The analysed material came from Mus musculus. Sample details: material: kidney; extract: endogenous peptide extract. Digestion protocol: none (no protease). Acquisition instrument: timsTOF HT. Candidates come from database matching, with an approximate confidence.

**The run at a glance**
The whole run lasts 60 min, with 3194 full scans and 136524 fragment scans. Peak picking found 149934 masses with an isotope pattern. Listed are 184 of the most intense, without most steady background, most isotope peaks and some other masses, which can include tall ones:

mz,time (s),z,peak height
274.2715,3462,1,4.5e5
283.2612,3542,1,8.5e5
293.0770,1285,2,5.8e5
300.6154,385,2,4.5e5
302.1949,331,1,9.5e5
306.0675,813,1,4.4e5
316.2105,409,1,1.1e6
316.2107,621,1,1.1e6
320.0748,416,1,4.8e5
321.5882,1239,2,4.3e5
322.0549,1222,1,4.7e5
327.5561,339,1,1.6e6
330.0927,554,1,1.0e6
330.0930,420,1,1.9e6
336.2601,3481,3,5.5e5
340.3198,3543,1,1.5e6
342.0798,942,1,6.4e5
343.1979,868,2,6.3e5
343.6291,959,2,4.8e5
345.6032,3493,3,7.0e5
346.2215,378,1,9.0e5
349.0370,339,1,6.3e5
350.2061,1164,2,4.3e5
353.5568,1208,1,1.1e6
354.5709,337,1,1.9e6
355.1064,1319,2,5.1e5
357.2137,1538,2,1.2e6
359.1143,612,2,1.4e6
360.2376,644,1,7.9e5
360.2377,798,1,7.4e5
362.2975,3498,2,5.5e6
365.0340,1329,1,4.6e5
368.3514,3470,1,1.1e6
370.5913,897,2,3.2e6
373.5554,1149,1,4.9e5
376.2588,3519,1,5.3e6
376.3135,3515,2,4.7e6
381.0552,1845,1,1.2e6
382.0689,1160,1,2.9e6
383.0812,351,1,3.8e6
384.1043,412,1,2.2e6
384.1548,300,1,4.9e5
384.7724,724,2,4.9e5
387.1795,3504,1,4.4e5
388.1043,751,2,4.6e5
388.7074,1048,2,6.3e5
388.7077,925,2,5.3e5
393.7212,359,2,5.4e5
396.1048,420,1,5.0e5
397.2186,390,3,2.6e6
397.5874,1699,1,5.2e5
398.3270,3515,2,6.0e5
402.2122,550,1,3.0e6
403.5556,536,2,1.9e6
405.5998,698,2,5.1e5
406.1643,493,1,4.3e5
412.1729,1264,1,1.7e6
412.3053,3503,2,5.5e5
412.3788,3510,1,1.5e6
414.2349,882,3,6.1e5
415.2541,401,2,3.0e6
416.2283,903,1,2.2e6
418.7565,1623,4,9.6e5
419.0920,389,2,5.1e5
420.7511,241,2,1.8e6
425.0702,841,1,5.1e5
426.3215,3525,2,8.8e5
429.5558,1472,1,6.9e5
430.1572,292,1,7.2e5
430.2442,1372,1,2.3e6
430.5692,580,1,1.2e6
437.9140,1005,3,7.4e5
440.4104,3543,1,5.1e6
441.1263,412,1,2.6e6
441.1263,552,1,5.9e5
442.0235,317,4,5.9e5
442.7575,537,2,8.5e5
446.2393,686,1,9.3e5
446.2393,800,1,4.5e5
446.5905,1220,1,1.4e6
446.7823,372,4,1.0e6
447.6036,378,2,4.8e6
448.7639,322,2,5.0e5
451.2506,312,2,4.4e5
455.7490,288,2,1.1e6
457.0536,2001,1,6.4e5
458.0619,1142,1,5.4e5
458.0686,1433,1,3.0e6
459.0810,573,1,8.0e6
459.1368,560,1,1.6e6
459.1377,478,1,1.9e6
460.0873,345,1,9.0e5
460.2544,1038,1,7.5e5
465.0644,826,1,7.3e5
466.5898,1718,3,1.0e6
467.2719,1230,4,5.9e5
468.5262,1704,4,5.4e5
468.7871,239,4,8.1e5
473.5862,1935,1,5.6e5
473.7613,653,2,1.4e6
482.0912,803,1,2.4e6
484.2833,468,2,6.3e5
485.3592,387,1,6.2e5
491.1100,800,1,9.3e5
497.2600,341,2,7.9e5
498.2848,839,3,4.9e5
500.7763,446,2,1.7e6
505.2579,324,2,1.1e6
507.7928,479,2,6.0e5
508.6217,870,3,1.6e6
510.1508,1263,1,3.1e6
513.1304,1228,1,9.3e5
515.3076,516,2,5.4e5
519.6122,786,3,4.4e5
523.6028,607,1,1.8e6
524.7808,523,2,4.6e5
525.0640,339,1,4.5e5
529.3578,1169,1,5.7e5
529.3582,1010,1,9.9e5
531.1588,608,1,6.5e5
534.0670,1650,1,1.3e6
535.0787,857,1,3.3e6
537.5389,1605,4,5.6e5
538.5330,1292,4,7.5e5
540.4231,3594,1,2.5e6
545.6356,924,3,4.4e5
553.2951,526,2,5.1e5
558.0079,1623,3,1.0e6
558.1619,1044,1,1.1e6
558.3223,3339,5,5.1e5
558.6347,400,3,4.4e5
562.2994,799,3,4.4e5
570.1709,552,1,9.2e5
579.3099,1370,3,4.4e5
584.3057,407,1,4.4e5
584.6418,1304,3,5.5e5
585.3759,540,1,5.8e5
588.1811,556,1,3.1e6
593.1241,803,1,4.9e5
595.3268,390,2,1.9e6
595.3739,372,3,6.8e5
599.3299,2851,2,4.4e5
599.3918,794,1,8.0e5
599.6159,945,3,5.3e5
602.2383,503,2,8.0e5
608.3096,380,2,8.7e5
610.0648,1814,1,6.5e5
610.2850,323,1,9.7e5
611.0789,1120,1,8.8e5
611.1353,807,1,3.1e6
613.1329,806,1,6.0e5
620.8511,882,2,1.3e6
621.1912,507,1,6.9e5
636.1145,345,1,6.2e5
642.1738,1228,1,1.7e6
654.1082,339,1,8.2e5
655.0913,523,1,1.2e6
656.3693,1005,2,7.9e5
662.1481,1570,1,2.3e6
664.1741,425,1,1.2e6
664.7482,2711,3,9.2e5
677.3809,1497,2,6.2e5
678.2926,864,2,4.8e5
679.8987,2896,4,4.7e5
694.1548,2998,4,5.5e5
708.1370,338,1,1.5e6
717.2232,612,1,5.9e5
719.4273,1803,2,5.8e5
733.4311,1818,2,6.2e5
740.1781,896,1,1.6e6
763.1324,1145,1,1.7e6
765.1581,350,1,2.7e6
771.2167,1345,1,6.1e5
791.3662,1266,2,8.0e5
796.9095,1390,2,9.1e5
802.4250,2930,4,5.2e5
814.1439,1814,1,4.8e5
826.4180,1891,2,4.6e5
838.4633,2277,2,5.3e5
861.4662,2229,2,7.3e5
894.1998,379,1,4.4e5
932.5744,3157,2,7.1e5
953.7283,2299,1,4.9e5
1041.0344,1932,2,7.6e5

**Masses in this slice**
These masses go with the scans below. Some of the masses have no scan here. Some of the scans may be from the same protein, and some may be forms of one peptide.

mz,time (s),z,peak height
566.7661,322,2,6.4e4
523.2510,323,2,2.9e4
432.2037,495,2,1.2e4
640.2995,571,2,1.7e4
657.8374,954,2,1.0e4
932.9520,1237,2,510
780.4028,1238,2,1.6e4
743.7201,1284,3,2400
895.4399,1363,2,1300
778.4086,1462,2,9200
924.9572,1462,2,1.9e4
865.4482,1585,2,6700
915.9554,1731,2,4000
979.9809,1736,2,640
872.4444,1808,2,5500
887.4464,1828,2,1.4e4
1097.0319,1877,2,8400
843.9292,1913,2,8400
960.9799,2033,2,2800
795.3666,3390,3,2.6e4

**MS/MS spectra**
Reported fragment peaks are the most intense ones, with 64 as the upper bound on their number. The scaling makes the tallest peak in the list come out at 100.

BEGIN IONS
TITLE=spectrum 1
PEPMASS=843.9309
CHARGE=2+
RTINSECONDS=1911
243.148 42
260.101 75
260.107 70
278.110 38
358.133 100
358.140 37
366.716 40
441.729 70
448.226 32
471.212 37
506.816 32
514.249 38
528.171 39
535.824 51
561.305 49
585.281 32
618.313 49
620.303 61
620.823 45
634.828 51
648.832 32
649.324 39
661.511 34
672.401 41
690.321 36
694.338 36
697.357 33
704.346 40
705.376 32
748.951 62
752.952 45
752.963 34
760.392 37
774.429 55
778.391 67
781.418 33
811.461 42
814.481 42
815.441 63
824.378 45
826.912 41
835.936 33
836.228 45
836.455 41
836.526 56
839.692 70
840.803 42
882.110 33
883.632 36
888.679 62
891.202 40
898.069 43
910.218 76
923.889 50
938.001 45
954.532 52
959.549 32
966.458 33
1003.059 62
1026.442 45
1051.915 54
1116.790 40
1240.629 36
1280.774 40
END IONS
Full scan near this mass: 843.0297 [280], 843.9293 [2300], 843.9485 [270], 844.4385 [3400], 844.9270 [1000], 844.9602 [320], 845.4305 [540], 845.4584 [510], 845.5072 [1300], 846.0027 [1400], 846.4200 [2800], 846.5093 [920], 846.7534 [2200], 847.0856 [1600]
Fragment assignments: {"448.226": "y(4)", "561.305": "y(5) +I", "774.429": "y(7) +NV", "959.549": "y(9) +GK", "358.133": "b(3) +DNQ", "471.212": "b(4) +L", "514.249": "b(9)^2", "648.832": "b(12)^2 +VIG", "705.376": "b(13)^2 +L", "260.107": "y(2)-H2O", "760.392": "b(14)-H2O^2"}
Matches: {"DNQLQEGKNVIGLQM": 0.99}

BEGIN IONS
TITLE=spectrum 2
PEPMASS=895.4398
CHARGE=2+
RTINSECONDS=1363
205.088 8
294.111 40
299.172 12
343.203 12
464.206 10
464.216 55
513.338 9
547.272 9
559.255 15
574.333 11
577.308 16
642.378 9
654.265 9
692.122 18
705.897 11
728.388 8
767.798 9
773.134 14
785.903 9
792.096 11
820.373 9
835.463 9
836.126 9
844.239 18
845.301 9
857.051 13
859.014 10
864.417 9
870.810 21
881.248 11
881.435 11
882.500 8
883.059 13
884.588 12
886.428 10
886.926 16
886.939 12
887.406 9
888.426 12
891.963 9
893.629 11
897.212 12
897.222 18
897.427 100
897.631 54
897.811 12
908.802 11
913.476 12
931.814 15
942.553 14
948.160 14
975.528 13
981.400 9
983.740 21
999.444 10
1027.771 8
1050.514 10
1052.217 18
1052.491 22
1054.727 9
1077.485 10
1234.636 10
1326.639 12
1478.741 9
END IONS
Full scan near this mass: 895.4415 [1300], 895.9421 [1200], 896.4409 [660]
Fragment assignments: {"294.111": "y(2) +QM[+15.9949]", "464.216": "y(4) +GL", "975.528": "y(9)", "728.388": "y(13)-H2O^2", "785.903": "y(14)-NH3^2", "1478.741": "b(14)-H2O", "886.428": "prec-H2O^2", "886.926": "prec-NH3^2"}
Matches: {"SDNQLQEGKNVIGLQM[+15.9949]": 0.90}

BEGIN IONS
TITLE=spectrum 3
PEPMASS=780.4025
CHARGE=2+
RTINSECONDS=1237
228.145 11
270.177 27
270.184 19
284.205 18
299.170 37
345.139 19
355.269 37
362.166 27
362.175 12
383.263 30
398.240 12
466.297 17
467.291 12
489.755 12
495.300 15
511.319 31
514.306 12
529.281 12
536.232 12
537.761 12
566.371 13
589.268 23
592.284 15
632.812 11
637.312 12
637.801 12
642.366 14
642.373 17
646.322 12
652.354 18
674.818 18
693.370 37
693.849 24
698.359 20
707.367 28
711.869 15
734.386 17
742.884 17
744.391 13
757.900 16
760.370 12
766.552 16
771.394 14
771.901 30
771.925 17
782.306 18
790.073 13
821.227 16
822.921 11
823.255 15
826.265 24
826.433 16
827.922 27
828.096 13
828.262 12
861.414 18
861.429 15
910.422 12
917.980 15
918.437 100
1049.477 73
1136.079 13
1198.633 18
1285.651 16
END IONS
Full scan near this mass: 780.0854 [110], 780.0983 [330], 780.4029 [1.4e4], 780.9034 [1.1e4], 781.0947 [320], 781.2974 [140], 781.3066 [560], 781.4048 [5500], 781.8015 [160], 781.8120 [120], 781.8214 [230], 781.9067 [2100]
Fragment assignments: {"362.166": "y(4)", "646.322": "y(7) +RGA", "760.370": "y(8) +N", "861.414": "y(9) +T", "918.437": "y(10) +G", "1049.477": "y(11) +M", "589.268": "y(12)^2 +Q", "270.184": "b(3) +VIG", "383.263": "b(4) +L", "511.319": "b(5) +Q", "642.366": "b(6) +M", "1198.633": "b(12)", "1285.651": "b(13) +S", "707.367": "b(14)^2 +Q", "742.884": "b(15)^2 +A", "345.139": "y(4)-NH3", "637.312": "y(13)-NH3^2", "698.359": "b(14)-H2O^2", "355.269": "a(4)", "771.394": "prec-H2O^2", "771.901": "prec-NH3^2", "299.170": "internal GLQ"}
Matches: {"VIGLQMGTNRGASQAG": 0.99}

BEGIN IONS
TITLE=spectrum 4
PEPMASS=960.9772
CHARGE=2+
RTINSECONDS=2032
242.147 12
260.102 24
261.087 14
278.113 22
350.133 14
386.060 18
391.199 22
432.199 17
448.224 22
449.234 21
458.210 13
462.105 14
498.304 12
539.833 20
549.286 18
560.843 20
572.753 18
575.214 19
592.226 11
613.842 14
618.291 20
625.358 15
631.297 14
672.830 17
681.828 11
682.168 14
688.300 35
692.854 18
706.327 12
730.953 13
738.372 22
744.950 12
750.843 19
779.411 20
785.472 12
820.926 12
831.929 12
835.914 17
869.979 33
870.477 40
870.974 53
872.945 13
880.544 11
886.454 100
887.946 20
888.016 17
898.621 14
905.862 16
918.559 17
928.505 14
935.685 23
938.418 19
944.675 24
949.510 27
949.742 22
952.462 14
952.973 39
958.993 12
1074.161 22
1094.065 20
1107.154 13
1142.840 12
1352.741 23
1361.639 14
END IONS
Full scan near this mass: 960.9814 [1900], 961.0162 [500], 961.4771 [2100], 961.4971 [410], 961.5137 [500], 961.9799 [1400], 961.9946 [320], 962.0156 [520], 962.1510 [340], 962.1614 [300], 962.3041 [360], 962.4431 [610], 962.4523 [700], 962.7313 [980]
Against scan 1, the neutral mass is about 234.09 Da heavier. Recurring here: scan 1's y(4). Moved by the same mass, divided by the ion's charge: that scan's b(3) to 592.226 (b(5) here), b(9)^2 to 631.297 (b(11)^2 here).
Fragment assignments: {"278.113": "y(2) +QM", "391.199": "y(3) +L", "448.224": "y(4) +G", "350.133": "b(3) +FSD", "592.226": "b(5) +NQ", "631.297": "b(11)^2", "886.454": "b(16)^2", "261.087": "y(2)-NH3", "575.214": "b(5)-NH3", "688.300": "b(6)-NH3", "952.462": "prec-NH3^2"}
Matches: {"FSDNQLQEGKNVIGLQM": 0.90}

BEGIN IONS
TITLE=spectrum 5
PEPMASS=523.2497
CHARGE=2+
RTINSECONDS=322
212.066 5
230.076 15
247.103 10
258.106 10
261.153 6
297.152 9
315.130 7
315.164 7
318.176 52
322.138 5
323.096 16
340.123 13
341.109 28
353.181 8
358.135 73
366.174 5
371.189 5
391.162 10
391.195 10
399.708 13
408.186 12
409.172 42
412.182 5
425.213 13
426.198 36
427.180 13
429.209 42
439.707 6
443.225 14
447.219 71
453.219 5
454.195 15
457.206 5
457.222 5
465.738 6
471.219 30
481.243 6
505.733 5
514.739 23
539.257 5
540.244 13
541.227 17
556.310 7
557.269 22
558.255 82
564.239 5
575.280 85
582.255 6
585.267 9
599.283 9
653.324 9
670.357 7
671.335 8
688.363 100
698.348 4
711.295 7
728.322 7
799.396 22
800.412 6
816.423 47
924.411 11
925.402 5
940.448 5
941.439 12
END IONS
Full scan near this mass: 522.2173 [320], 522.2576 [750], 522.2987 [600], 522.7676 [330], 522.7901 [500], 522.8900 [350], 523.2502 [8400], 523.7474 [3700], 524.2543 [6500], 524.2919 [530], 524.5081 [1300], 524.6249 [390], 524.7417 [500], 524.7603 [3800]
Fragment assignments: {"261.153": "y(2) +KN", "318.176": "y(3) +G", "447.219": "y(4) +E", "575.280": "y(5) +Q", "688.363": "y(6) +L", "816.423": "y(7) +Q", "465.738": "y(8)^2 +N", "230.076": "b(2) +DN", "358.135": "b(3) +Q", "471.219": "b(4) +L", "599.283": "b(5) +Q", "728.322": "b(6) +E", "457.222": "b(8)^2 +GK", "429.209": "y(4)-H2O", "557.269": "y(5)-H2O", "558.255": "y(5)-NH3", "670.357": "y(6)-H2O", "671.335": "y(6)-NH3", "799.396": "y(7)-NH3", "399.708": "y(7)-H2O^2", "212.066": "b(2)-H2O", "340.123": "b(3)-H2O", "341.109": "b(3)-NH3", "454.195": "b(4)-NH3", "582.255": "b(5)-NH3", "711.295": "b(6)-NH3", "443.225": "a(4)", "514.739": "prec-NH3^2", "258.106": "internal QE", "315.130": "internal QEG", "315.164": "internal EGK", "353.181": "internal LQE-H2O", "371.189": "internal LQE"}
Matches: {"DNQLQEGKN": 0.99}

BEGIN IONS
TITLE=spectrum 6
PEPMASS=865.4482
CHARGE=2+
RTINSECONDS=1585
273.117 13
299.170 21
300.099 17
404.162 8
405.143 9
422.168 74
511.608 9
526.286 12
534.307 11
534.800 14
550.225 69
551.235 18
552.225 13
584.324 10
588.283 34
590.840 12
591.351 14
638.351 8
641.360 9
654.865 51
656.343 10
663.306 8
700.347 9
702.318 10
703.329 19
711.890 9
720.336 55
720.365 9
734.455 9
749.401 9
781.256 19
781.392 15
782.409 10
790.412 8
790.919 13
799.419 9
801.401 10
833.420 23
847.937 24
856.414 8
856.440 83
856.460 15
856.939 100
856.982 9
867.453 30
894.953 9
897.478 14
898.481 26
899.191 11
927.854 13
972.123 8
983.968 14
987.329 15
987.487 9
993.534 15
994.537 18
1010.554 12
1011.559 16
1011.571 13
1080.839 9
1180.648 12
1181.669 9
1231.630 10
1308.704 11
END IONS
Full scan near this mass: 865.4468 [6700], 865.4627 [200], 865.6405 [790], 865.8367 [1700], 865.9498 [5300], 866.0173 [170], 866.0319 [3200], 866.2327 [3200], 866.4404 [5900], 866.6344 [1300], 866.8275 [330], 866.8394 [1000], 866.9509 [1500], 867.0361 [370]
Fragment assignments: {"422.168": "y(4)", "550.225": "y(5) +Q", "663.306": "y(6) +L", "720.336": "y(7) +G", "833.420": "y(8) +I", "1231.630": "y(12)", "897.478": "b(8)", "1010.554": "b(9) +I", "1180.648": "b(11) +GL", "590.840": "b(11)^2", "1308.704": "b(12) +Q", "654.865": "b(12)^2", "799.419": "b(15)^2 +MGT", "273.117": "y(3)-H2O", "404.162": "y(4)-H2O", "405.143": "y(4)-NH3", "702.318": "y(7)-H2O", "781.392": "b(7)-NH3", "993.534": "b(9)-NH3", "790.412": "b(15)-H2O^2", "790.919": "b(15)-NH3^2", "856.440": "prec-H2O^2", "856.939": "prec-NH3^2", "299.170": "internal GLQ", "994.537": "b(9)-NH3+i"}
Matches: {"QLQEGKNVIGLQMGTN": 0.90}

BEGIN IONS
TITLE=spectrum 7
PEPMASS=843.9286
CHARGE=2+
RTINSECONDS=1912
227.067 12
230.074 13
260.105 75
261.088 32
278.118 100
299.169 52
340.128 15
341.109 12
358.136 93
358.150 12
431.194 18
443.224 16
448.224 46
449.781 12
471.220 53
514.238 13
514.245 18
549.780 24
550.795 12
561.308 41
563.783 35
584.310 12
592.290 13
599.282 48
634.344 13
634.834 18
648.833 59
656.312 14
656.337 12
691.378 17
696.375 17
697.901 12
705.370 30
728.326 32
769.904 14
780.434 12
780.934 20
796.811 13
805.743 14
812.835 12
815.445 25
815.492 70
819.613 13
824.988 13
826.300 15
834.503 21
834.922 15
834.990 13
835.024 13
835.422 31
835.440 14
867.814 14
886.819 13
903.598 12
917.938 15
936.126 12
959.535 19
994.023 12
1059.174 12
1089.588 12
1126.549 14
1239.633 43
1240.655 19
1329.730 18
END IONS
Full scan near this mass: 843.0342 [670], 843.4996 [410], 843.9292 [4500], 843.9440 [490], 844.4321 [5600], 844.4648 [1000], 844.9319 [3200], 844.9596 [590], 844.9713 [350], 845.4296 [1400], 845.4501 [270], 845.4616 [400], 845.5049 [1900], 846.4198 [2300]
Same precursor as scan 1 and at about the same time. Shared peaks include that scan's b(3), b(4), b(9)^2, b(12)^2, b(13)^2, y(4), y(5) and y(9).
Fragment assignments: {"278.118": "y(2) +QM", "448.224": "y(4) +GL", "561.308": "y(5) +I", "959.535": "y(9)", "1329.730": "y(12) +LQE", "230.074": "b(2) +DN", "358.136": "b(3) +Q", "471.220": "b(4) +L", "599.282": "b(5) +Q", "728.326": "b(6) +E", "514.245": "b(9)^2 +GKN", "1126.549": "b(10) +V", "563.783": "b(10)^2", "1239.633": "b(11) +I", "648.833": "b(12)^2 +G", "705.370": "b(13)^2 +L", "260.105": "y(2)-H2O", "261.088": "y(2)-NH3", "431.194": "y(4)-NH3", "340.128": "b(3)-H2O", "341.109": "b(3)-NH3", "696.375": "b(13)-H2O^2", "443.224": "a(4)", "834.922": "prec-H2O^2", "835.422": "prec-NH3^2"}
Matches: {"DNQLQEGKNVIGLQM": 0.99}

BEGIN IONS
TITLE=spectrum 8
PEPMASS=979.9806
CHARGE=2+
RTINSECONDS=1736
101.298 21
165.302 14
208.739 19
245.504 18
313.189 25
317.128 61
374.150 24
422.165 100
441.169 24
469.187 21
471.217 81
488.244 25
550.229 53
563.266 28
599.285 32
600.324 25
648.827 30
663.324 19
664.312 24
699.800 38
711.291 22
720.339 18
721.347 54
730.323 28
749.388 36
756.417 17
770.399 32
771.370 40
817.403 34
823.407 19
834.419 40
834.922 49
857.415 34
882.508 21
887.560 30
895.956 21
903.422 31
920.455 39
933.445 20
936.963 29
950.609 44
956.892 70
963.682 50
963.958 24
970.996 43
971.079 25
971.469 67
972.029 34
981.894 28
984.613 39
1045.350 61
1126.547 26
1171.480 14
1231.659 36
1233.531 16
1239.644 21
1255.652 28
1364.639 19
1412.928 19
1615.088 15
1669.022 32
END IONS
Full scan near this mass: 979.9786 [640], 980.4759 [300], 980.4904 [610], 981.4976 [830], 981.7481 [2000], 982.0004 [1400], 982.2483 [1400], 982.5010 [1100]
Compared with scan 6, this peptide measures about 229.06 Da heavier. Recurring here: that scan's y(4), y(5) and y(7). Shifted by that mass: scan 6's b(8) to 1126.547 (b(10) here), b(9) to 1239.644 (b(11) here).
Fragment assignments: {"422.165": "y(4)", "550.229": "y(5) +Q", "663.324": "y(6) +L", "720.339": "y(7) +G", "1231.659": "y(12)", "471.217": "b(4)", "599.285": "b(5) +Q", "1126.547": "b(10)", "1239.644": "b(11) +I", "648.827": "b(12)^2 +G", "834.922": "b(15)^2 +LQM", "711.291": "b(6)-NH3", "970.996": "prec-H2O^2", "971.469": "prec-NH3^2", "317.128": "internal QMG"}
Matches: {"DNQLQEGKNVIGLQMGTN": 0.99}

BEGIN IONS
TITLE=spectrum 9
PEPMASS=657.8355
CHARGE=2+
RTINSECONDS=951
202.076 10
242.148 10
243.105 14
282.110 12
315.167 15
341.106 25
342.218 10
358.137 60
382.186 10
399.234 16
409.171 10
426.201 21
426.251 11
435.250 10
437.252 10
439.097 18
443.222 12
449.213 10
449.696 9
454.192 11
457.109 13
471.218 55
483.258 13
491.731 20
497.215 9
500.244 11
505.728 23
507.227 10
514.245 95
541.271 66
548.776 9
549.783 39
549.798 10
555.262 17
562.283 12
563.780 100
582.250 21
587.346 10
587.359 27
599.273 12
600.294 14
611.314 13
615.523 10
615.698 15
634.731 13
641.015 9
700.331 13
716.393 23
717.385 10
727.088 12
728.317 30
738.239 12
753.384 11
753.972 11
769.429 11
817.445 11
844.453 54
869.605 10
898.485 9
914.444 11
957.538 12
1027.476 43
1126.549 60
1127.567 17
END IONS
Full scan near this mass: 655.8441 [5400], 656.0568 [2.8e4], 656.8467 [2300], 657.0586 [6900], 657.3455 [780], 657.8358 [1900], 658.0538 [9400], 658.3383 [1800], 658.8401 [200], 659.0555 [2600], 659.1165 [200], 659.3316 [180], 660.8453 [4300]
Compared with scan 5, this peptide measures about 269.17 Da heavier. The peaks in common include scan 5's b(3), b(4), b(5) and b(6). Moved by the same mass: scan 5's y(3) to 587.346 (y(6) here), y(4) to 716.393 (y(7) here), y(5) to 844.453 (y(8) here), y(6) to 957.538 (y(9) here).
Fragment assignments: {"587.346": "y(6)", "716.393": "y(7) +E", "844.453": "y(8) +Q", "957.538": "y(9) +L", "358.137": "b(3) +DNQ", "471.218": "b(4) +L", "599.273": "b(5) +Q", "728.317": "b(6) +E", "1027.476": "b(9) +GKN", "514.245": "b(9)^2", "1126.549": "b(10) +V", "563.780": "b(10)^2", "341.106": "b(3)-NH3", "454.192": "b(4)-NH3", "582.250": "b(5)-NH3", "505.728": "b(9)-NH3^2", "555.262": "b(10)-NH3^2", "611.314": "b(11)-H2O^2", "443.222": "a(4)", "242.148": "internal QL", "315.167": "internal EGK", "399.234": "internal GKNV"}
Matches: {"DNQLQEGKNVIG": 0.99}

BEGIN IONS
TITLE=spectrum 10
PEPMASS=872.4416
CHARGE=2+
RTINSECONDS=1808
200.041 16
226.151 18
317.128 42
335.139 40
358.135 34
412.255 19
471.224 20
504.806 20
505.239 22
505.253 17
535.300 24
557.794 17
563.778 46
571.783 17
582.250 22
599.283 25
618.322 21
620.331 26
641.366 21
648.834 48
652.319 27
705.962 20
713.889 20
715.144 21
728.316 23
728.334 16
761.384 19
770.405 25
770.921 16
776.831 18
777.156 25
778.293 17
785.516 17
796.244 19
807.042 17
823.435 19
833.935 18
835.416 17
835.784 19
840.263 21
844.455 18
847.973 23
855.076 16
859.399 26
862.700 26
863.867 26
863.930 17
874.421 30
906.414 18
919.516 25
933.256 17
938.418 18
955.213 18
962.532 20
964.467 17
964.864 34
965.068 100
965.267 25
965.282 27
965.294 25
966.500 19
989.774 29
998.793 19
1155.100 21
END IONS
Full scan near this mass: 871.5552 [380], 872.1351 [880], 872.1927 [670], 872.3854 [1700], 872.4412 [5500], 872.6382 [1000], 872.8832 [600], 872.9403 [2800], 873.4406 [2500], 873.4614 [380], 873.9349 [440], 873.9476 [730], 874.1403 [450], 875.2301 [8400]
Compared with scan 1, the neutral mass is about 57.02 Da heavier. Shared peaks include that scan's b(3), b(4) and b(12)^2. Shifted by that mass: that scan's y(4) to 505.239 (y(5) here), y(5) to 618.322 (y(6) here).
Fragment assignments: {"335.139": "y(3) +QMG", "505.239": "y(5) +GL", "618.322": "y(6) +I", "358.135": "b(3) +DNQ", "471.224": "b(4) +L", "599.283": "b(5) +Q", "728.316": "b(6) +E", "563.778": "b(10)^2", "620.331": "b(11)^2 +I", "648.834": "b(12)^2 +G", "317.128": "y(3)-H2O", "582.250": "b(5)-NH3", "863.930": "prec-NH3^2", "412.255": "internal IGLQ"}
Matches: {"DNQLQEGKNVIGLQMG": 0.99}

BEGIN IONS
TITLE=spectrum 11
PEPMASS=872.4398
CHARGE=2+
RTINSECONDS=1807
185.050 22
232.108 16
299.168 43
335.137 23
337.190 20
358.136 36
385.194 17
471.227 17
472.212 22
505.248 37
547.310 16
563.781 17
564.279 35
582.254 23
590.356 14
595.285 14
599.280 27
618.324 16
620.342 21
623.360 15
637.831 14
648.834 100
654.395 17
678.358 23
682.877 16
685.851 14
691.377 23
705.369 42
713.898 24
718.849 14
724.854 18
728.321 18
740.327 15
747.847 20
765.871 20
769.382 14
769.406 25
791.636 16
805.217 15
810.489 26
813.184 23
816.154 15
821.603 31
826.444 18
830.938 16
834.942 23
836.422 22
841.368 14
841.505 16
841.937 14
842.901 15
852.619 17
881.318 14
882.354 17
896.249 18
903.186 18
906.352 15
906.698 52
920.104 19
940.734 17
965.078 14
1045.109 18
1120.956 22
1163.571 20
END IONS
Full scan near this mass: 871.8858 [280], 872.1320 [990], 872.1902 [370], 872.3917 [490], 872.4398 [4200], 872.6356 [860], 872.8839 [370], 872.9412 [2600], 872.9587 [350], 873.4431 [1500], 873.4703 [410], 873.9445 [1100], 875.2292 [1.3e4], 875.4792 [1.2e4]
Same precursor as scan 10 and at about the same time. Recurring here: that scan's b(4), b(5), b(6), b(10)^2, b(12)^2, y(3), y(5) and y(6).
Fragment assignments: {"335.137": "y(3) +QMG", "505.248": "y(5) +GL", "618.324": "y(6) +I", "358.136": "b(3) +DNQ", "471.227": "b(4) +L", "599.280": "b(5) +Q", "728.321": "b(6) +E", "563.781": "b(10)^2", "648.834": "b(12)^2 +IG", "705.369": "b(13)^2 +L", "769.406": "b(14)^2 +Q", "582.254": "b(5)-NH3"}
Matches: {"DNQLQEGKNVIGLQMG": 0.99}

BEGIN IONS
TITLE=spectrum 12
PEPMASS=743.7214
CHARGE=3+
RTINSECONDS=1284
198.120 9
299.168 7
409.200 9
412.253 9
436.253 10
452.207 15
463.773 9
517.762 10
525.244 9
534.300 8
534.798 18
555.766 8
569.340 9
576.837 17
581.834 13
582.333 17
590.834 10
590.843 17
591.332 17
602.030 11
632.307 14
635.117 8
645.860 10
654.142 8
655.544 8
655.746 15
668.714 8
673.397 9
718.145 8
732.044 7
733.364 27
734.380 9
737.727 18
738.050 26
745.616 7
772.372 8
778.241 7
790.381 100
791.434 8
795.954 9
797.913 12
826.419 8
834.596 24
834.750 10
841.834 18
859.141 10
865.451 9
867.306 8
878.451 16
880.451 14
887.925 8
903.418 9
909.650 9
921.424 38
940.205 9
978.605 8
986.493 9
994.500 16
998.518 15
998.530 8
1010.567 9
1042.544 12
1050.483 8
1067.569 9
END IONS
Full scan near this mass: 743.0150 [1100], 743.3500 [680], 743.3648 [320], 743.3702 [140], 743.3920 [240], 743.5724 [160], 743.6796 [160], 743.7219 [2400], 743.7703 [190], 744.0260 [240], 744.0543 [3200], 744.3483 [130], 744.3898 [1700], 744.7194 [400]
Against scan 6, the neutral mass is about 499.26 Da heavier. Recurring here: that scan's b(9) and b(11)^2. Moved by the same mass: that scan's y(4) to 921.424 (y(9) here).
Fragment assignments: {"632.307": "y(6)", "733.364": "y(7) +T", "790.381": "y(8) +G", "921.424": "y(9) +M", "525.244": "y(10)^2 +Q", "994.500": "y(19)^2", "1010.567": "b(9)", "1067.569": "b(10) +G", "534.300": "b(10)^2", "590.834": "b(11)^2 +L", "998.518": "b(19)^2", "772.372": "y(8)-H2O", "903.418": "y(9)-H2O", "452.207": "y(9)-H2O^2", "1042.544": "y(20)-NH3^2", "880.451": "b(8)-NH3", "581.834": "b(11)-H2O^2", "582.333": "b(11)-NH3^2", "645.860": "b(12)-H2O^2", "737.727": "prec-H2O^3", "738.050": "prec-NH3^3", "412.253": "internal IGLQ"}
Matches: {"QLQEGKNVIGLQMGTNRGASQ": 0.90}

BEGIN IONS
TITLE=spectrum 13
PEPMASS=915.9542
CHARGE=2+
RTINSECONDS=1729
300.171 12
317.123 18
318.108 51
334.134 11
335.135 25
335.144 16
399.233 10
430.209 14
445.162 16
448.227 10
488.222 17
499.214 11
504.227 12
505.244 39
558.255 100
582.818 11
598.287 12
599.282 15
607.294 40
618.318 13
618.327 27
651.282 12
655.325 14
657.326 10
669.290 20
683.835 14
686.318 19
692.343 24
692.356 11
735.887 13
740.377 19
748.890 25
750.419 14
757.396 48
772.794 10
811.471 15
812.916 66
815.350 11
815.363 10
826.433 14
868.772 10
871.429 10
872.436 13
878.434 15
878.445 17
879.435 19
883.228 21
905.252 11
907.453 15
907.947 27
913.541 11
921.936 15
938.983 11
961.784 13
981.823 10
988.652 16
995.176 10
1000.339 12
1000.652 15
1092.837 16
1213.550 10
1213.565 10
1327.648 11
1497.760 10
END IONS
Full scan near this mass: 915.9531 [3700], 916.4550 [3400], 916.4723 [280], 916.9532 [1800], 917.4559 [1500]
Against scan 10, this peptide measures about 87.03 Da heavier. Shared peaks include that scan's y(3), y(5) and y(6). Shifted by that mass, divided by the ion's charge: that scan's b(3) to 445.162 (b(4) here), b(4) to 558.255 (b(5) here), b(5) to 686.318 (b(6) here), b(6) to 815.350 (b(7) here), b(10)^2 to 607.294 (b(11)^2 here).
Fragment assignments: {"335.135": "y(3) +QMG", "448.227": "y(4) +L", "505.244": "y(5) +G", "618.327": "y(6) +I", "872.436": "y(16)^2", "445.162": "b(4)", "558.255": "b(5) +L", "686.318": "b(6) +Q", "815.350": "b(7) +E", "1213.565": "b(11)", "607.294": "b(11)^2", "692.343": "b(13)^2 +IG", "748.890": "b(14)^2 +L", "812.916": "b(15)^2 +Q", "878.434": "b(16)^2 +M", "318.108": "y(3)-NH3", "430.209": "y(4)-H2O", "488.222": "y(5)-NH3", "1497.760": "y(14)-NH3", "669.290": "b(6)-NH3", "598.287": "b(11)-H2O^2", "655.325": "b(12)-NH3^2", "683.835": "b(13)-NH3^2", "740.377": "b(14)-NH3^2", "907.453": "prec-NH3^2", "399.233": "internal GKNV", "907.947": "prec-NH3^2+i"}
Matches: {"SDNQLQEGKNVIGLQMG": 0.99}

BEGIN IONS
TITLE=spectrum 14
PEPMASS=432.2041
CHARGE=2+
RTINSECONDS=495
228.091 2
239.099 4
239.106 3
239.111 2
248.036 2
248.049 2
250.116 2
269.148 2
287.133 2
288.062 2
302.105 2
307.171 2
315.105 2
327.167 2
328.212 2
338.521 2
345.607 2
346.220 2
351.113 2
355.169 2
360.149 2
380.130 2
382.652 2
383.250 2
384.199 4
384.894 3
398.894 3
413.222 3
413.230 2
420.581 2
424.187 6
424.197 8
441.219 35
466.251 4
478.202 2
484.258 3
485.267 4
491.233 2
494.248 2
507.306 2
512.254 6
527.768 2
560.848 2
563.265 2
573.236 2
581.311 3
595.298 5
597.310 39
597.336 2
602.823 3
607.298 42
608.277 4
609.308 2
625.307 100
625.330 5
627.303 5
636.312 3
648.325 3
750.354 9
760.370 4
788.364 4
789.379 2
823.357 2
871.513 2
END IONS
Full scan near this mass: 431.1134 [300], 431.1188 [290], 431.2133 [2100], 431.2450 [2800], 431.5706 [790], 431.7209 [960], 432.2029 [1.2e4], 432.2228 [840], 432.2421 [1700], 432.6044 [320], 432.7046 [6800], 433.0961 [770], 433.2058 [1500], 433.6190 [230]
Fragment assignments: {"239.099": "y(2) +YG", "636.312": "y(6)", "750.354": "y(7) +N", "384.199": "b(3) +[+42.0106]-ANR", "441.219": "b(4) +G", "625.307": "b(6) +PS", "788.364": "b(7) +Y", "424.197": "b(4)-NH3", "607.298": "b(6)-H2O", "608.277": "b(6)-NH3", "413.222": "a(4)", "597.310": "a(6)", "760.370": "a(7)"}
Matches: {"[+42.0106]-ANRGPSYG": 0.99}

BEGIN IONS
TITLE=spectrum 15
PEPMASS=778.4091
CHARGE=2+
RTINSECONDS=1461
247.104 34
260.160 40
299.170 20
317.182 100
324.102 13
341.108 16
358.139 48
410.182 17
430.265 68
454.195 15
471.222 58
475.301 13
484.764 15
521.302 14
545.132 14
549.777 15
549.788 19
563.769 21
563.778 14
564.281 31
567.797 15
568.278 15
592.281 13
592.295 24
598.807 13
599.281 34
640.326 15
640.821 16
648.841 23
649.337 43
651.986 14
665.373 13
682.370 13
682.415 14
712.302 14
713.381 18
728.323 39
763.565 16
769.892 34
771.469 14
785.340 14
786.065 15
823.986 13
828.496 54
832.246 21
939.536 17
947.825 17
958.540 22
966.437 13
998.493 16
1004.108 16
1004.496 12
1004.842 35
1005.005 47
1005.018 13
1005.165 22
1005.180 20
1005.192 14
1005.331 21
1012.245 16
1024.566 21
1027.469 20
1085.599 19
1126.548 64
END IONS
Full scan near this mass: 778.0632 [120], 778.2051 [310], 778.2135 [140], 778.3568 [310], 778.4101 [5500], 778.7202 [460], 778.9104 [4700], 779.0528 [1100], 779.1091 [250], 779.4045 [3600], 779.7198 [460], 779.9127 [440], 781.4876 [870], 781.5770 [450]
Against scan 7, this peptide measures about 131.04 Da lighter. Shared peaks include scan 7's b(3), b(4), b(5), b(6), b(10), b(10)^2 and b(12)^2. Shifted by that mass: scan 7's y(4) to 317.182 (y(3) here), y(5) to 430.265 (y(4) here), y(9) to 828.496 (y(8) here).
Fragment assignments: {"260.160": "y(2) +LQ", "317.182": "y(3) +G", "430.265": "y(4) +I", "771.469": "y(7) +KNV", "828.496": "y(8) +G", "1085.599": "y(10) +QE", "358.139": "b(3) +DNQ", "471.222": "b(4) +L", "599.281": "b(5) +Q", "728.323": "b(6) +E", "785.340": "b(7) +G", "1027.469": "b(9) +KN", "1126.548": "b(10) +V", "563.778": "b(10)^2", "648.841": "b(12)^2 +IG", "299.170": "y(3)-H2O", "939.536": "y(9)-H2O", "341.108": "b(3)-NH3", "454.195": "b(4)-NH3", "640.326": "b(12)-NH3^2", "769.892": "prec-NH3^2"}
Matches: {"DNQLQEGKNVIGLQ": 0.99}

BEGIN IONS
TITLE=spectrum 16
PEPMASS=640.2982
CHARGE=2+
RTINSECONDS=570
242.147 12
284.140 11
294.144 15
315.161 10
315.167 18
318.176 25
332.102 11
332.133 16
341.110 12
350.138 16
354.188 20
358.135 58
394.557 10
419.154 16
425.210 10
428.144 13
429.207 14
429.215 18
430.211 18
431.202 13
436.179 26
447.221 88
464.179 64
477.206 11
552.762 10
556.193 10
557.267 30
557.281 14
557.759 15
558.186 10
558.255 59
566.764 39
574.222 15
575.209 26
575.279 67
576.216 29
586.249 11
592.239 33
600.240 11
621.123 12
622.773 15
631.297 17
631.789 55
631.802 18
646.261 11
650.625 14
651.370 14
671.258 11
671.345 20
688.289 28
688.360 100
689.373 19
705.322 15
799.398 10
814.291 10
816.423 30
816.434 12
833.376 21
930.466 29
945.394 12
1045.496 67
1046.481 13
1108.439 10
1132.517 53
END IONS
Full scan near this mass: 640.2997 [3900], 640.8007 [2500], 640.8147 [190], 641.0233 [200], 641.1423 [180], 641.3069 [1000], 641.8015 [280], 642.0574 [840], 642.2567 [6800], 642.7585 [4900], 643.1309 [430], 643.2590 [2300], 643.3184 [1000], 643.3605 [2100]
Against scan 5, the neutral mass is about 234.10 Da heavier. Recurring here: that scan's y(3), y(4), y(5), y(6) and y(7). Shifted by that mass: scan 5's b(2) to 464.179 (b(4) here), b(3) to 592.239 (b(5) here), b(4) to 705.322 (b(6) here), b(5) to 833.376 (b(7) here).
Fragment assignments: {"318.176": "y(3) +GKN", "447.221": "y(4) +E", "575.279": "y(5) +Q", "688.360": "y(6) +L", "816.423": "y(7) +Q", "930.466": "y(8) +N", "1045.496": "y(9) +D", "1132.517": "y(10) +S", "566.764": "y(10)^2", "350.138": "b(3) +FSD", "464.179": "b(4) +N", "592.239": "b(5) +Q", "705.322": "b(6) +L", "833.376": "b(7) +Q", "429.207": "y(4)-H2O", "557.267": "y(5)-H2O", "558.255": "y(5)-NH3", "671.345": "y(6)-NH3", "799.398": "y(7)-NH3", "557.759": "y(10)-H2O^2", "574.222": "b(5)-H2O", "575.209": "b(5)-NH3", "688.289": "b(6)-NH3", "945.394": "b(8)-NH3", "631.297": "prec-H2O^2", "631.789": "prec-NH3^2", "315.167": "internal EGK", "358.135": "internal DNQ", "631.802": "prec-H2O^2+i"}
Matches: {"FSDNQLQEGKN": 0.99}

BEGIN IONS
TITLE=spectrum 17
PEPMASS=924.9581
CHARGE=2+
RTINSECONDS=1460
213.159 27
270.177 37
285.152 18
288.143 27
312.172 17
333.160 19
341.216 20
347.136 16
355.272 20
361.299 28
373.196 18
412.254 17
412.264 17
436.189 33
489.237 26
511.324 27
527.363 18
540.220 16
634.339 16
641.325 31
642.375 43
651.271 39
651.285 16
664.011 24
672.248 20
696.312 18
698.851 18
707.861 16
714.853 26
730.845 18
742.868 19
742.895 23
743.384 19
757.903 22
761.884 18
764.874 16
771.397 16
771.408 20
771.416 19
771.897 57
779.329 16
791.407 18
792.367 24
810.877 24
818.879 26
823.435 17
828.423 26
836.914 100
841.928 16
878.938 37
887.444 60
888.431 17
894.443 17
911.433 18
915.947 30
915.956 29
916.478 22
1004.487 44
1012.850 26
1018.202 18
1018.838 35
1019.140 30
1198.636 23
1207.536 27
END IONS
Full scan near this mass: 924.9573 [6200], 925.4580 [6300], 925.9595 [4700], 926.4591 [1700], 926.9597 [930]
Relative to scan 3, this peptide measures about 289.11 Da heavier. Recurring here: scan 3's b(3), b(5), b(6), b(12) and b(15)^2. Shifted by that mass: that scan's y(4) to 651.271 (y(7) here), y(10) to 1207.536 (y(13) here).
Fragment assignments: {"436.189": "y(5)", "651.271": "y(7) +SQ", "779.329": "y(9) +GA", "1207.536": "y(13)", "818.879": "y(17)^2", "213.159": "b(2) +VI", "270.177": "b(3) +G", "511.324": "b(5) +LQ", "642.375": "b(6) +M", "1198.636": "b(12)", "742.895": "b(15)^2 +SQA", "771.397": "b(16)^2 +G", "836.914": "b(17)^2 +M", "887.444": "b(18)^2 +T", "347.136": "y(4)-H2O", "634.339": "b(13)-H2O^2", "698.851": "b(14)-NH3^2", "878.938": "b(18)-NH3^2", "915.947": "prec-H2O^2", "412.254": "internal IGLQ"}
Matches: {"VIGLQMGTNRGASQAGMTG": 0.99}

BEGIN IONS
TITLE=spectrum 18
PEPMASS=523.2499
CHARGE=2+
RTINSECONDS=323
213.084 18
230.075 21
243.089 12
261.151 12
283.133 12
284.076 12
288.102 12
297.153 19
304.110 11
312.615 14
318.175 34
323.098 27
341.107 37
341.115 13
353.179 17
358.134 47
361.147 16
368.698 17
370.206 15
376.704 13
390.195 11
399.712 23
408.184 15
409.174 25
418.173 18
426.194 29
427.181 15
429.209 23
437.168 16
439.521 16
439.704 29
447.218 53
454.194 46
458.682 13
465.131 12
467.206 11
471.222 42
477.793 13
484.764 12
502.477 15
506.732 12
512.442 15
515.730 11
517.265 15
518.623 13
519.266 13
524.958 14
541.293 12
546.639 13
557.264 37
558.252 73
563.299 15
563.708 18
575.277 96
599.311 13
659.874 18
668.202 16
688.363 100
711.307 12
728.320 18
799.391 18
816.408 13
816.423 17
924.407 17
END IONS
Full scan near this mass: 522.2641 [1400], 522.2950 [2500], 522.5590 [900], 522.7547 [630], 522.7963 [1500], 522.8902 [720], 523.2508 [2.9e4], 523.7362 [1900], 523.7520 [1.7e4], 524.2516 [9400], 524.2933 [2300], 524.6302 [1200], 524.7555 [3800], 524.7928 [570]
Same precursor as scan 5 and at about the same time. Recurring here: scan 5's b(4), b(6), y(2), y(3), y(4), y(5), y(6) and y(7).
Fragment assignments: {"261.151": "y(2) +KN", "318.175": "y(3) +G", "447.218": "y(4) +E", "575.277": "y(5) +Q", "688.363": "y(6) +L", "816.423": "y(7) +Q", "230.075": "b(2) +DN", "358.134": "b(3) +Q", "471.222": "b(4) +L", "728.320": "b(6) +QE", "429.209": "y(4)-H2O", "557.264": "y(5)-H2O", "558.252": "y(5)-NH3", "799.391": "y(7)-NH3", "399.712": "y(7)-H2O^2", "341.107": "b(3)-NH3", "454.194": "b(4)-NH3", "711.307": "b(6)-NH3", "370.206": "internal QLQ"}
Matches: {"DNQLQEGKN": 0.99}

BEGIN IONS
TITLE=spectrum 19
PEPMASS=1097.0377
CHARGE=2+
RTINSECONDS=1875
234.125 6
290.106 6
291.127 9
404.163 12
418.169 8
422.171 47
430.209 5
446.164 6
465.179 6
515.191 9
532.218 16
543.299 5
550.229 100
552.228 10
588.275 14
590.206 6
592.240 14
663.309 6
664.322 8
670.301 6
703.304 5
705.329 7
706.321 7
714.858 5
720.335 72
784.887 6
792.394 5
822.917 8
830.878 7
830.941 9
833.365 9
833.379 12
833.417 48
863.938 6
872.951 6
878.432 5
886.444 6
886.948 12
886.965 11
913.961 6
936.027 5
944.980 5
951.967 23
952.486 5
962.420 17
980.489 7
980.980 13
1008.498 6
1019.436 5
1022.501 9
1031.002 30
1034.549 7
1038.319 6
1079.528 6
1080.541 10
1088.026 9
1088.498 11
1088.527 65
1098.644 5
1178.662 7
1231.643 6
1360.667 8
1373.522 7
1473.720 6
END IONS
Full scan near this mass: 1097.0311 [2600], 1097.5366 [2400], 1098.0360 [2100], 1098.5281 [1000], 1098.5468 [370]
Compared with scan 8, the neutral mass is about 234.11 Da heavier. Recurring here: scan 8's y(4), y(5), y(6), y(7) and y(12). Moved by the same mass, divided by the ion's charge: scan 8's b(4) to 705.329 (b(6) here), b(10) to 1360.667 (b(12) here), b(15)^2 to 951.967 (b(17)^2 here).
Fragment assignments: {"291.127": "y(3) +GTN", "422.171": "y(4) +M", "550.229": "y(5) +Q", "663.309": "y(6) +L", "720.335": "y(7) +G", "833.417": "y(8) +I", "1231.643": "y(12)", "592.240": "b(5)", "705.329": "b(6) +L", "833.379": "b(7) +Q", "962.420": "b(8) +E", "1019.436": "b(9) +G", "1360.667": "b(12) +KNV", "1473.720": "b(13) +I", "886.444": "b(16)^2 +GLQ", "951.967": "b(17)^2 +M", "980.489": "b(18)^2 +G", "1031.002": "b(19)^2 +T", "404.163": "y(4)-H2O", "532.218": "y(5)-H2O", "703.304": "y(7)-NH3", "913.961": "y(17)-NH3^2", "446.164": "b(4)-H2O", "1022.501": "b(19)-NH3^2", "1088.026": "prec-H2O^2", "1088.527": "prec-NH3^2", "430.209": "internal GLQM", "886.948": "b(16)^2+i"}
Matches: {"FSDNQLQEGKNVIGLQMGTN": 0.99}

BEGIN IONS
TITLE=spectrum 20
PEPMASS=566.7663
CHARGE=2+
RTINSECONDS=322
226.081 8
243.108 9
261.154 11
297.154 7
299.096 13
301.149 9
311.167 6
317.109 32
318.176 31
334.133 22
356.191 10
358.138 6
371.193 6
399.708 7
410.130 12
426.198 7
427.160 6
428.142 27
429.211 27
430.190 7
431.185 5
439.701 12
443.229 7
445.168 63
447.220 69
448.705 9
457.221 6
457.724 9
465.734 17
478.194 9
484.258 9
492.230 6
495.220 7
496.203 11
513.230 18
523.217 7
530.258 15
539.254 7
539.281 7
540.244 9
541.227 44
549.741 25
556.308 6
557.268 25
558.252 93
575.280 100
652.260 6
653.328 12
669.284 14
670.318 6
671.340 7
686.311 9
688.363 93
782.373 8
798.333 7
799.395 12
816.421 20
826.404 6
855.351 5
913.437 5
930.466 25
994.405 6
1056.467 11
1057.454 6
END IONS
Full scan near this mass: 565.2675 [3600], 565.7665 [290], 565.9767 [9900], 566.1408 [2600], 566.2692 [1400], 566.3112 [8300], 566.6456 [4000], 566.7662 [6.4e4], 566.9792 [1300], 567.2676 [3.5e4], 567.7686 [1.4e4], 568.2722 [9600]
Compared with scan 18, the neutral mass is about 87.03 Da heavier. Recurring here: scan 18's y(2), y(3), y(4), y(5), y(6) and y(7). Moved by the same mass: that scan's b(2) to 317.109 (b(3) here), b(3) to 445.168 (b(4) here), b(4) to 558.252 (b(5) here).
Fragment assignments: {"261.154": "y(2) +KN", "318.176": "y(3) +G", "447.220": "y(4) +E", "575.280": "y(5) +Q", "688.363": "y(6) +L", "816.421": "y(7) +Q", "930.466": "y(8) +N", "465.734": "y(8)^2", "317.109": "b(3) +SDN", "445.168": "b(4) +Q", "558.252": "b(5) +L", "686.311": "b(6) +Q", "301.149": "y(3)-NH3", "429.211": "y(4)-H2O", "430.190": "y(4)-NH3", "557.268": "y(5)-H2O", "671.340": "y(6)-NH3", "799.395": "y(7)-NH3", "399.708": "y(7)-H2O^2", "913.437": "y(8)-NH3", "457.221": "y(8)-NH3^2", "299.096": "b(3)-H2O", "427.160": "b(4)-H2O", "428.142": "b(4)-NH3", "540.244": "b(5)-H2O", "541.227": "b(5)-NH3", "669.284": "b(6)-NH3", "798.333": "b(7)-NH3", "855.351": "b(8)-NH3", "492.230": "b(9)-NH3^2", "530.258": "a(5)", "243.108": "internal NQ", "356.191": "internal NQL", "358.138": "internal DNQ", "371.193": "internal LQE"}
Matches: {"SDNQLQEGKN": 0.99}

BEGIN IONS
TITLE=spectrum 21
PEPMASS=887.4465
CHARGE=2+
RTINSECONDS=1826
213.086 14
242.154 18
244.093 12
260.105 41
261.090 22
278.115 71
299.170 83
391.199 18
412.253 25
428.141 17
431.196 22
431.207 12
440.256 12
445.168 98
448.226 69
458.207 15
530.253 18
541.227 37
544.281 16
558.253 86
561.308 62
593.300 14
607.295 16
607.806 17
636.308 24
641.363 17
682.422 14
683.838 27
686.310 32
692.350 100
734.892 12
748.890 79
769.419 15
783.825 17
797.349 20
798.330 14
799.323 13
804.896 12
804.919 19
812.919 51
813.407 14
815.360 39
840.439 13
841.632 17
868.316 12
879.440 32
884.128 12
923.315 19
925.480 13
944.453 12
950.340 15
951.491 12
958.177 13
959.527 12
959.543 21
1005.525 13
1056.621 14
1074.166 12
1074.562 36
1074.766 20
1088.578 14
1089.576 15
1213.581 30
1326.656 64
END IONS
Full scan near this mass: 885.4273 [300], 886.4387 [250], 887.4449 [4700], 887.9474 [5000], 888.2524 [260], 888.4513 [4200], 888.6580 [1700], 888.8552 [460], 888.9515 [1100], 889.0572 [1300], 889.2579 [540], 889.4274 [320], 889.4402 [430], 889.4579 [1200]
Compared with scan 13, the neutral mass is about 57.02 Da lighter. Recurring here: that scan's b(5), b(6), b(7), b(11), b(11)^2, b(13)^2, b(14)^2 and b(15)^2. Shifted by that mass: scan 13's y(3) to 278.115 (y(2) here), y(5) to 448.226 (y(4) here), y(6) to 561.308 (y(5) here).
Fragment assignments: {"278.115": "y(2) +QM", "391.199": "y(3) +L", "448.226": "y(4) +G", "561.308": "y(5) +I", "959.527": "y(9)", "1088.578": "y(10) +E", "445.168": "b(4)", "558.253": "b(5) +L", "686.310": "b(6) +Q", "815.360": "b(7) +E", "1213.581": "b(11)", "607.295": "b(11)^2", "1326.656": "b(12) +I", "692.350": "b(13)^2 +G", "748.890": "b(14)^2 +L", "812.919": "b(15)^2 +Q", "260.105": "y(2)-H2O", "261.090": "y(2)-NH3", "431.196": "y(4)-NH3", "544.281": "y(5)-NH3", "428.141": "b(4)-NH3", "541.227": "b(5)-NH3", "797.349": "b(7)-H2O", "798.330": "b(7)-NH3", "683.838": "b(13)-NH3^2", "299.170": "internal GLQ", "412.253": "internal IGLQ", "1089.576": "y(10)+i"}
Matches: {"SDNQLQEGKNVIGLQM": 0.99}

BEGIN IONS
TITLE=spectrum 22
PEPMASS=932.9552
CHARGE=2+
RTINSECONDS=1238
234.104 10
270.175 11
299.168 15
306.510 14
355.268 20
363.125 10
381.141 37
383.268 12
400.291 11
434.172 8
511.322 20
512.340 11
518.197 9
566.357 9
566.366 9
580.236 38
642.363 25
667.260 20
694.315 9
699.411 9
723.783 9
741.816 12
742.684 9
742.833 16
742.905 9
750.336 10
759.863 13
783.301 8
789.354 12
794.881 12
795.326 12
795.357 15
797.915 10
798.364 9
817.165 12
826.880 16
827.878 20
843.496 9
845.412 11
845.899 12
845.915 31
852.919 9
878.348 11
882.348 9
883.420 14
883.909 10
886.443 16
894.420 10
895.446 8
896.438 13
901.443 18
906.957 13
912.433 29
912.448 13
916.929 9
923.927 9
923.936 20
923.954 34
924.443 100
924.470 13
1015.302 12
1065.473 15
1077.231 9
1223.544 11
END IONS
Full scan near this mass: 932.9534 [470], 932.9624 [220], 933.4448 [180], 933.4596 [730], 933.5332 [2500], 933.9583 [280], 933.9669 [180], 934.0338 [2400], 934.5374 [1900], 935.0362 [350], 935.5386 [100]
Compared with scan 17, this peptide measures about 15.99 Da heavier. Recurring here: scan 17's b(5) and b(6). Moved by the same mass, divided by the ion's charge: that scan's b(18)^2 to 895.446, y(7) to 667.260, y(9) to 795.326, y(13) to 1223.544, y(17)^2 to 826.880.
Fragment assignments: {"381.141": "y(4)", "580.236": "y(6) +QA", "667.260": "y(7) +S", "795.326": "y(9) +GA", "1065.473": "y(11) +NR", "1223.544": "y(13) +GT", "741.816": "y(15)^2 +QM", "798.364": "y(16)^2 +L", "826.880": "y(17)^2 +G", "883.420": "y(18)^2 +I", "383.268": "b(4)", "511.322": "b(5) +Q", "642.363": "b(6) +M", "895.446": "b(18)^2", "434.172": "y(5)-H2O", "789.354": "y(16)-H2O^2", "794.881": "y(17)-CH4SO^2", "886.443": "b(18)-H2O^2", "355.268": "a(4)", "923.954": "prec-H2O^2", "924.443": "prec-NH3^2", "299.168": "internal GLQ"}
Matches: {"VIGLQMGTNRGASQAGM[+15.9949]TG": 0.99}

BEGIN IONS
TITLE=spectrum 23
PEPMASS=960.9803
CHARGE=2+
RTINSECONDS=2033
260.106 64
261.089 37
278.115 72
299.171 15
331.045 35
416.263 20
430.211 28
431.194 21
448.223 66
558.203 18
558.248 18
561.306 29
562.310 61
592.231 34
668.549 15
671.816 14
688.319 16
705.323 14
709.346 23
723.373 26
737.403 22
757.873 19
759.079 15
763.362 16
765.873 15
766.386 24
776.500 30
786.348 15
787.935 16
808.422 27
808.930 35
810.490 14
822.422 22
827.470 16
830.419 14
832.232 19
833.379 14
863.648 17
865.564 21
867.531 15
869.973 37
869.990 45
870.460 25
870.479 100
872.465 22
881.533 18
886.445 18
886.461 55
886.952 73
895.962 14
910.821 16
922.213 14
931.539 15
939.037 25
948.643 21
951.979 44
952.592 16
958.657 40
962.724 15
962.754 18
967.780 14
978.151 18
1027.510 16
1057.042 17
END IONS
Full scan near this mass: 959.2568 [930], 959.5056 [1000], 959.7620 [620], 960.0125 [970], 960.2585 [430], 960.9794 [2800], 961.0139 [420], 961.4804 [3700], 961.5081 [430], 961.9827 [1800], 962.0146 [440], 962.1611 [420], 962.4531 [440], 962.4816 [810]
The same precursor as scan 4 and at about the same time. Recurring here: scan 4's b(5), b(16)^2, y(2) and y(4).
Fragment assignments: {"278.115": "y(2) +QM", "448.223": "y(4) +GL", "561.306": "y(5) +I", "592.231": "b(5)", "705.323": "b(6) +L", "833.379": "b(7) +Q", "765.873": "b(14)^2", "822.422": "b(15)^2 +L", "886.445": "b(16)^2 +Q", "260.106": "y(2)-H2O", "261.089": "y(2)-NH3", "430.211": "y(4)-H2O", "431.194": "y(4)-NH3", "671.816": "b(12)-H2O^2", "951.979": "prec-H2O^2", "299.171": "internal GLQ"}
Matches: {"FSDNQLQEGKNVIGLQM": 0.99}

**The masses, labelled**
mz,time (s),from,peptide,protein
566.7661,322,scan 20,SDNQLQEGKN,Tagln2
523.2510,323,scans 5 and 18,DNQLQEGKN,Tagln2
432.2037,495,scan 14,[+42.0106]-ANRGPSYG,Tagln2 (or a close relative)
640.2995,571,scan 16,FSDNQLQEGKN,Tagln2
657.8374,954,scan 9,DNQLQEGKNVIG,Tagln2
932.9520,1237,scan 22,VIGLQMGTNRGASQAGM[+15.9949]TG,Tagln2
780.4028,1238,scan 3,VIGLQMGTNRGASQAG,Tagln2
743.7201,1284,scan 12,QLQEGKNVIGLQMGTNRGASQ,Tagln2
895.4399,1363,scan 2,SDNQLQEGKNVIGLQM[+15.9949],Tagln2
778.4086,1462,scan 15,DNQLQEGKNVIGLQ,Tagln2
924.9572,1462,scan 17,VIGLQMGTNRGASQAGMTG,Tagln2
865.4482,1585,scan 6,QLQEGKNVIGLQMGTN,Tagln2
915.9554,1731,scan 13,SDNQLQEGKNVIGLQMG,Tagln2
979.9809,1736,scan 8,DNQLQEGKNVIGLQMGTN,Tagln2
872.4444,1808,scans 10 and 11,DNQLQEGKNVIGLQMG,Tagln2
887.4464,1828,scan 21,SDNQLQEGKNVIGLQM,Tagln2
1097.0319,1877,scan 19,FSDNQLQEGKNVIGLQMGTN,Tagln2
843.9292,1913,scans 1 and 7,DNQLQEGKNVIGLQM,Tagln2
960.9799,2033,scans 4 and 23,FSDNQLQEGKNVIGLQM,Tagln2
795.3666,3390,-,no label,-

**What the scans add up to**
- Scans 1, 2, 3, 4, 5, 6, 7, 8, 9, 10, 11, 12, 13, 14, 15, 16, 17, 18, 19, 20, 21, 22 and 23: 17 peptides of Transgelin-2 (Tagln2, Q9WVA4). These scans cover residues 2-9 and 162-191 of its 199 residues. 1 of the peptides could also come from a close relative.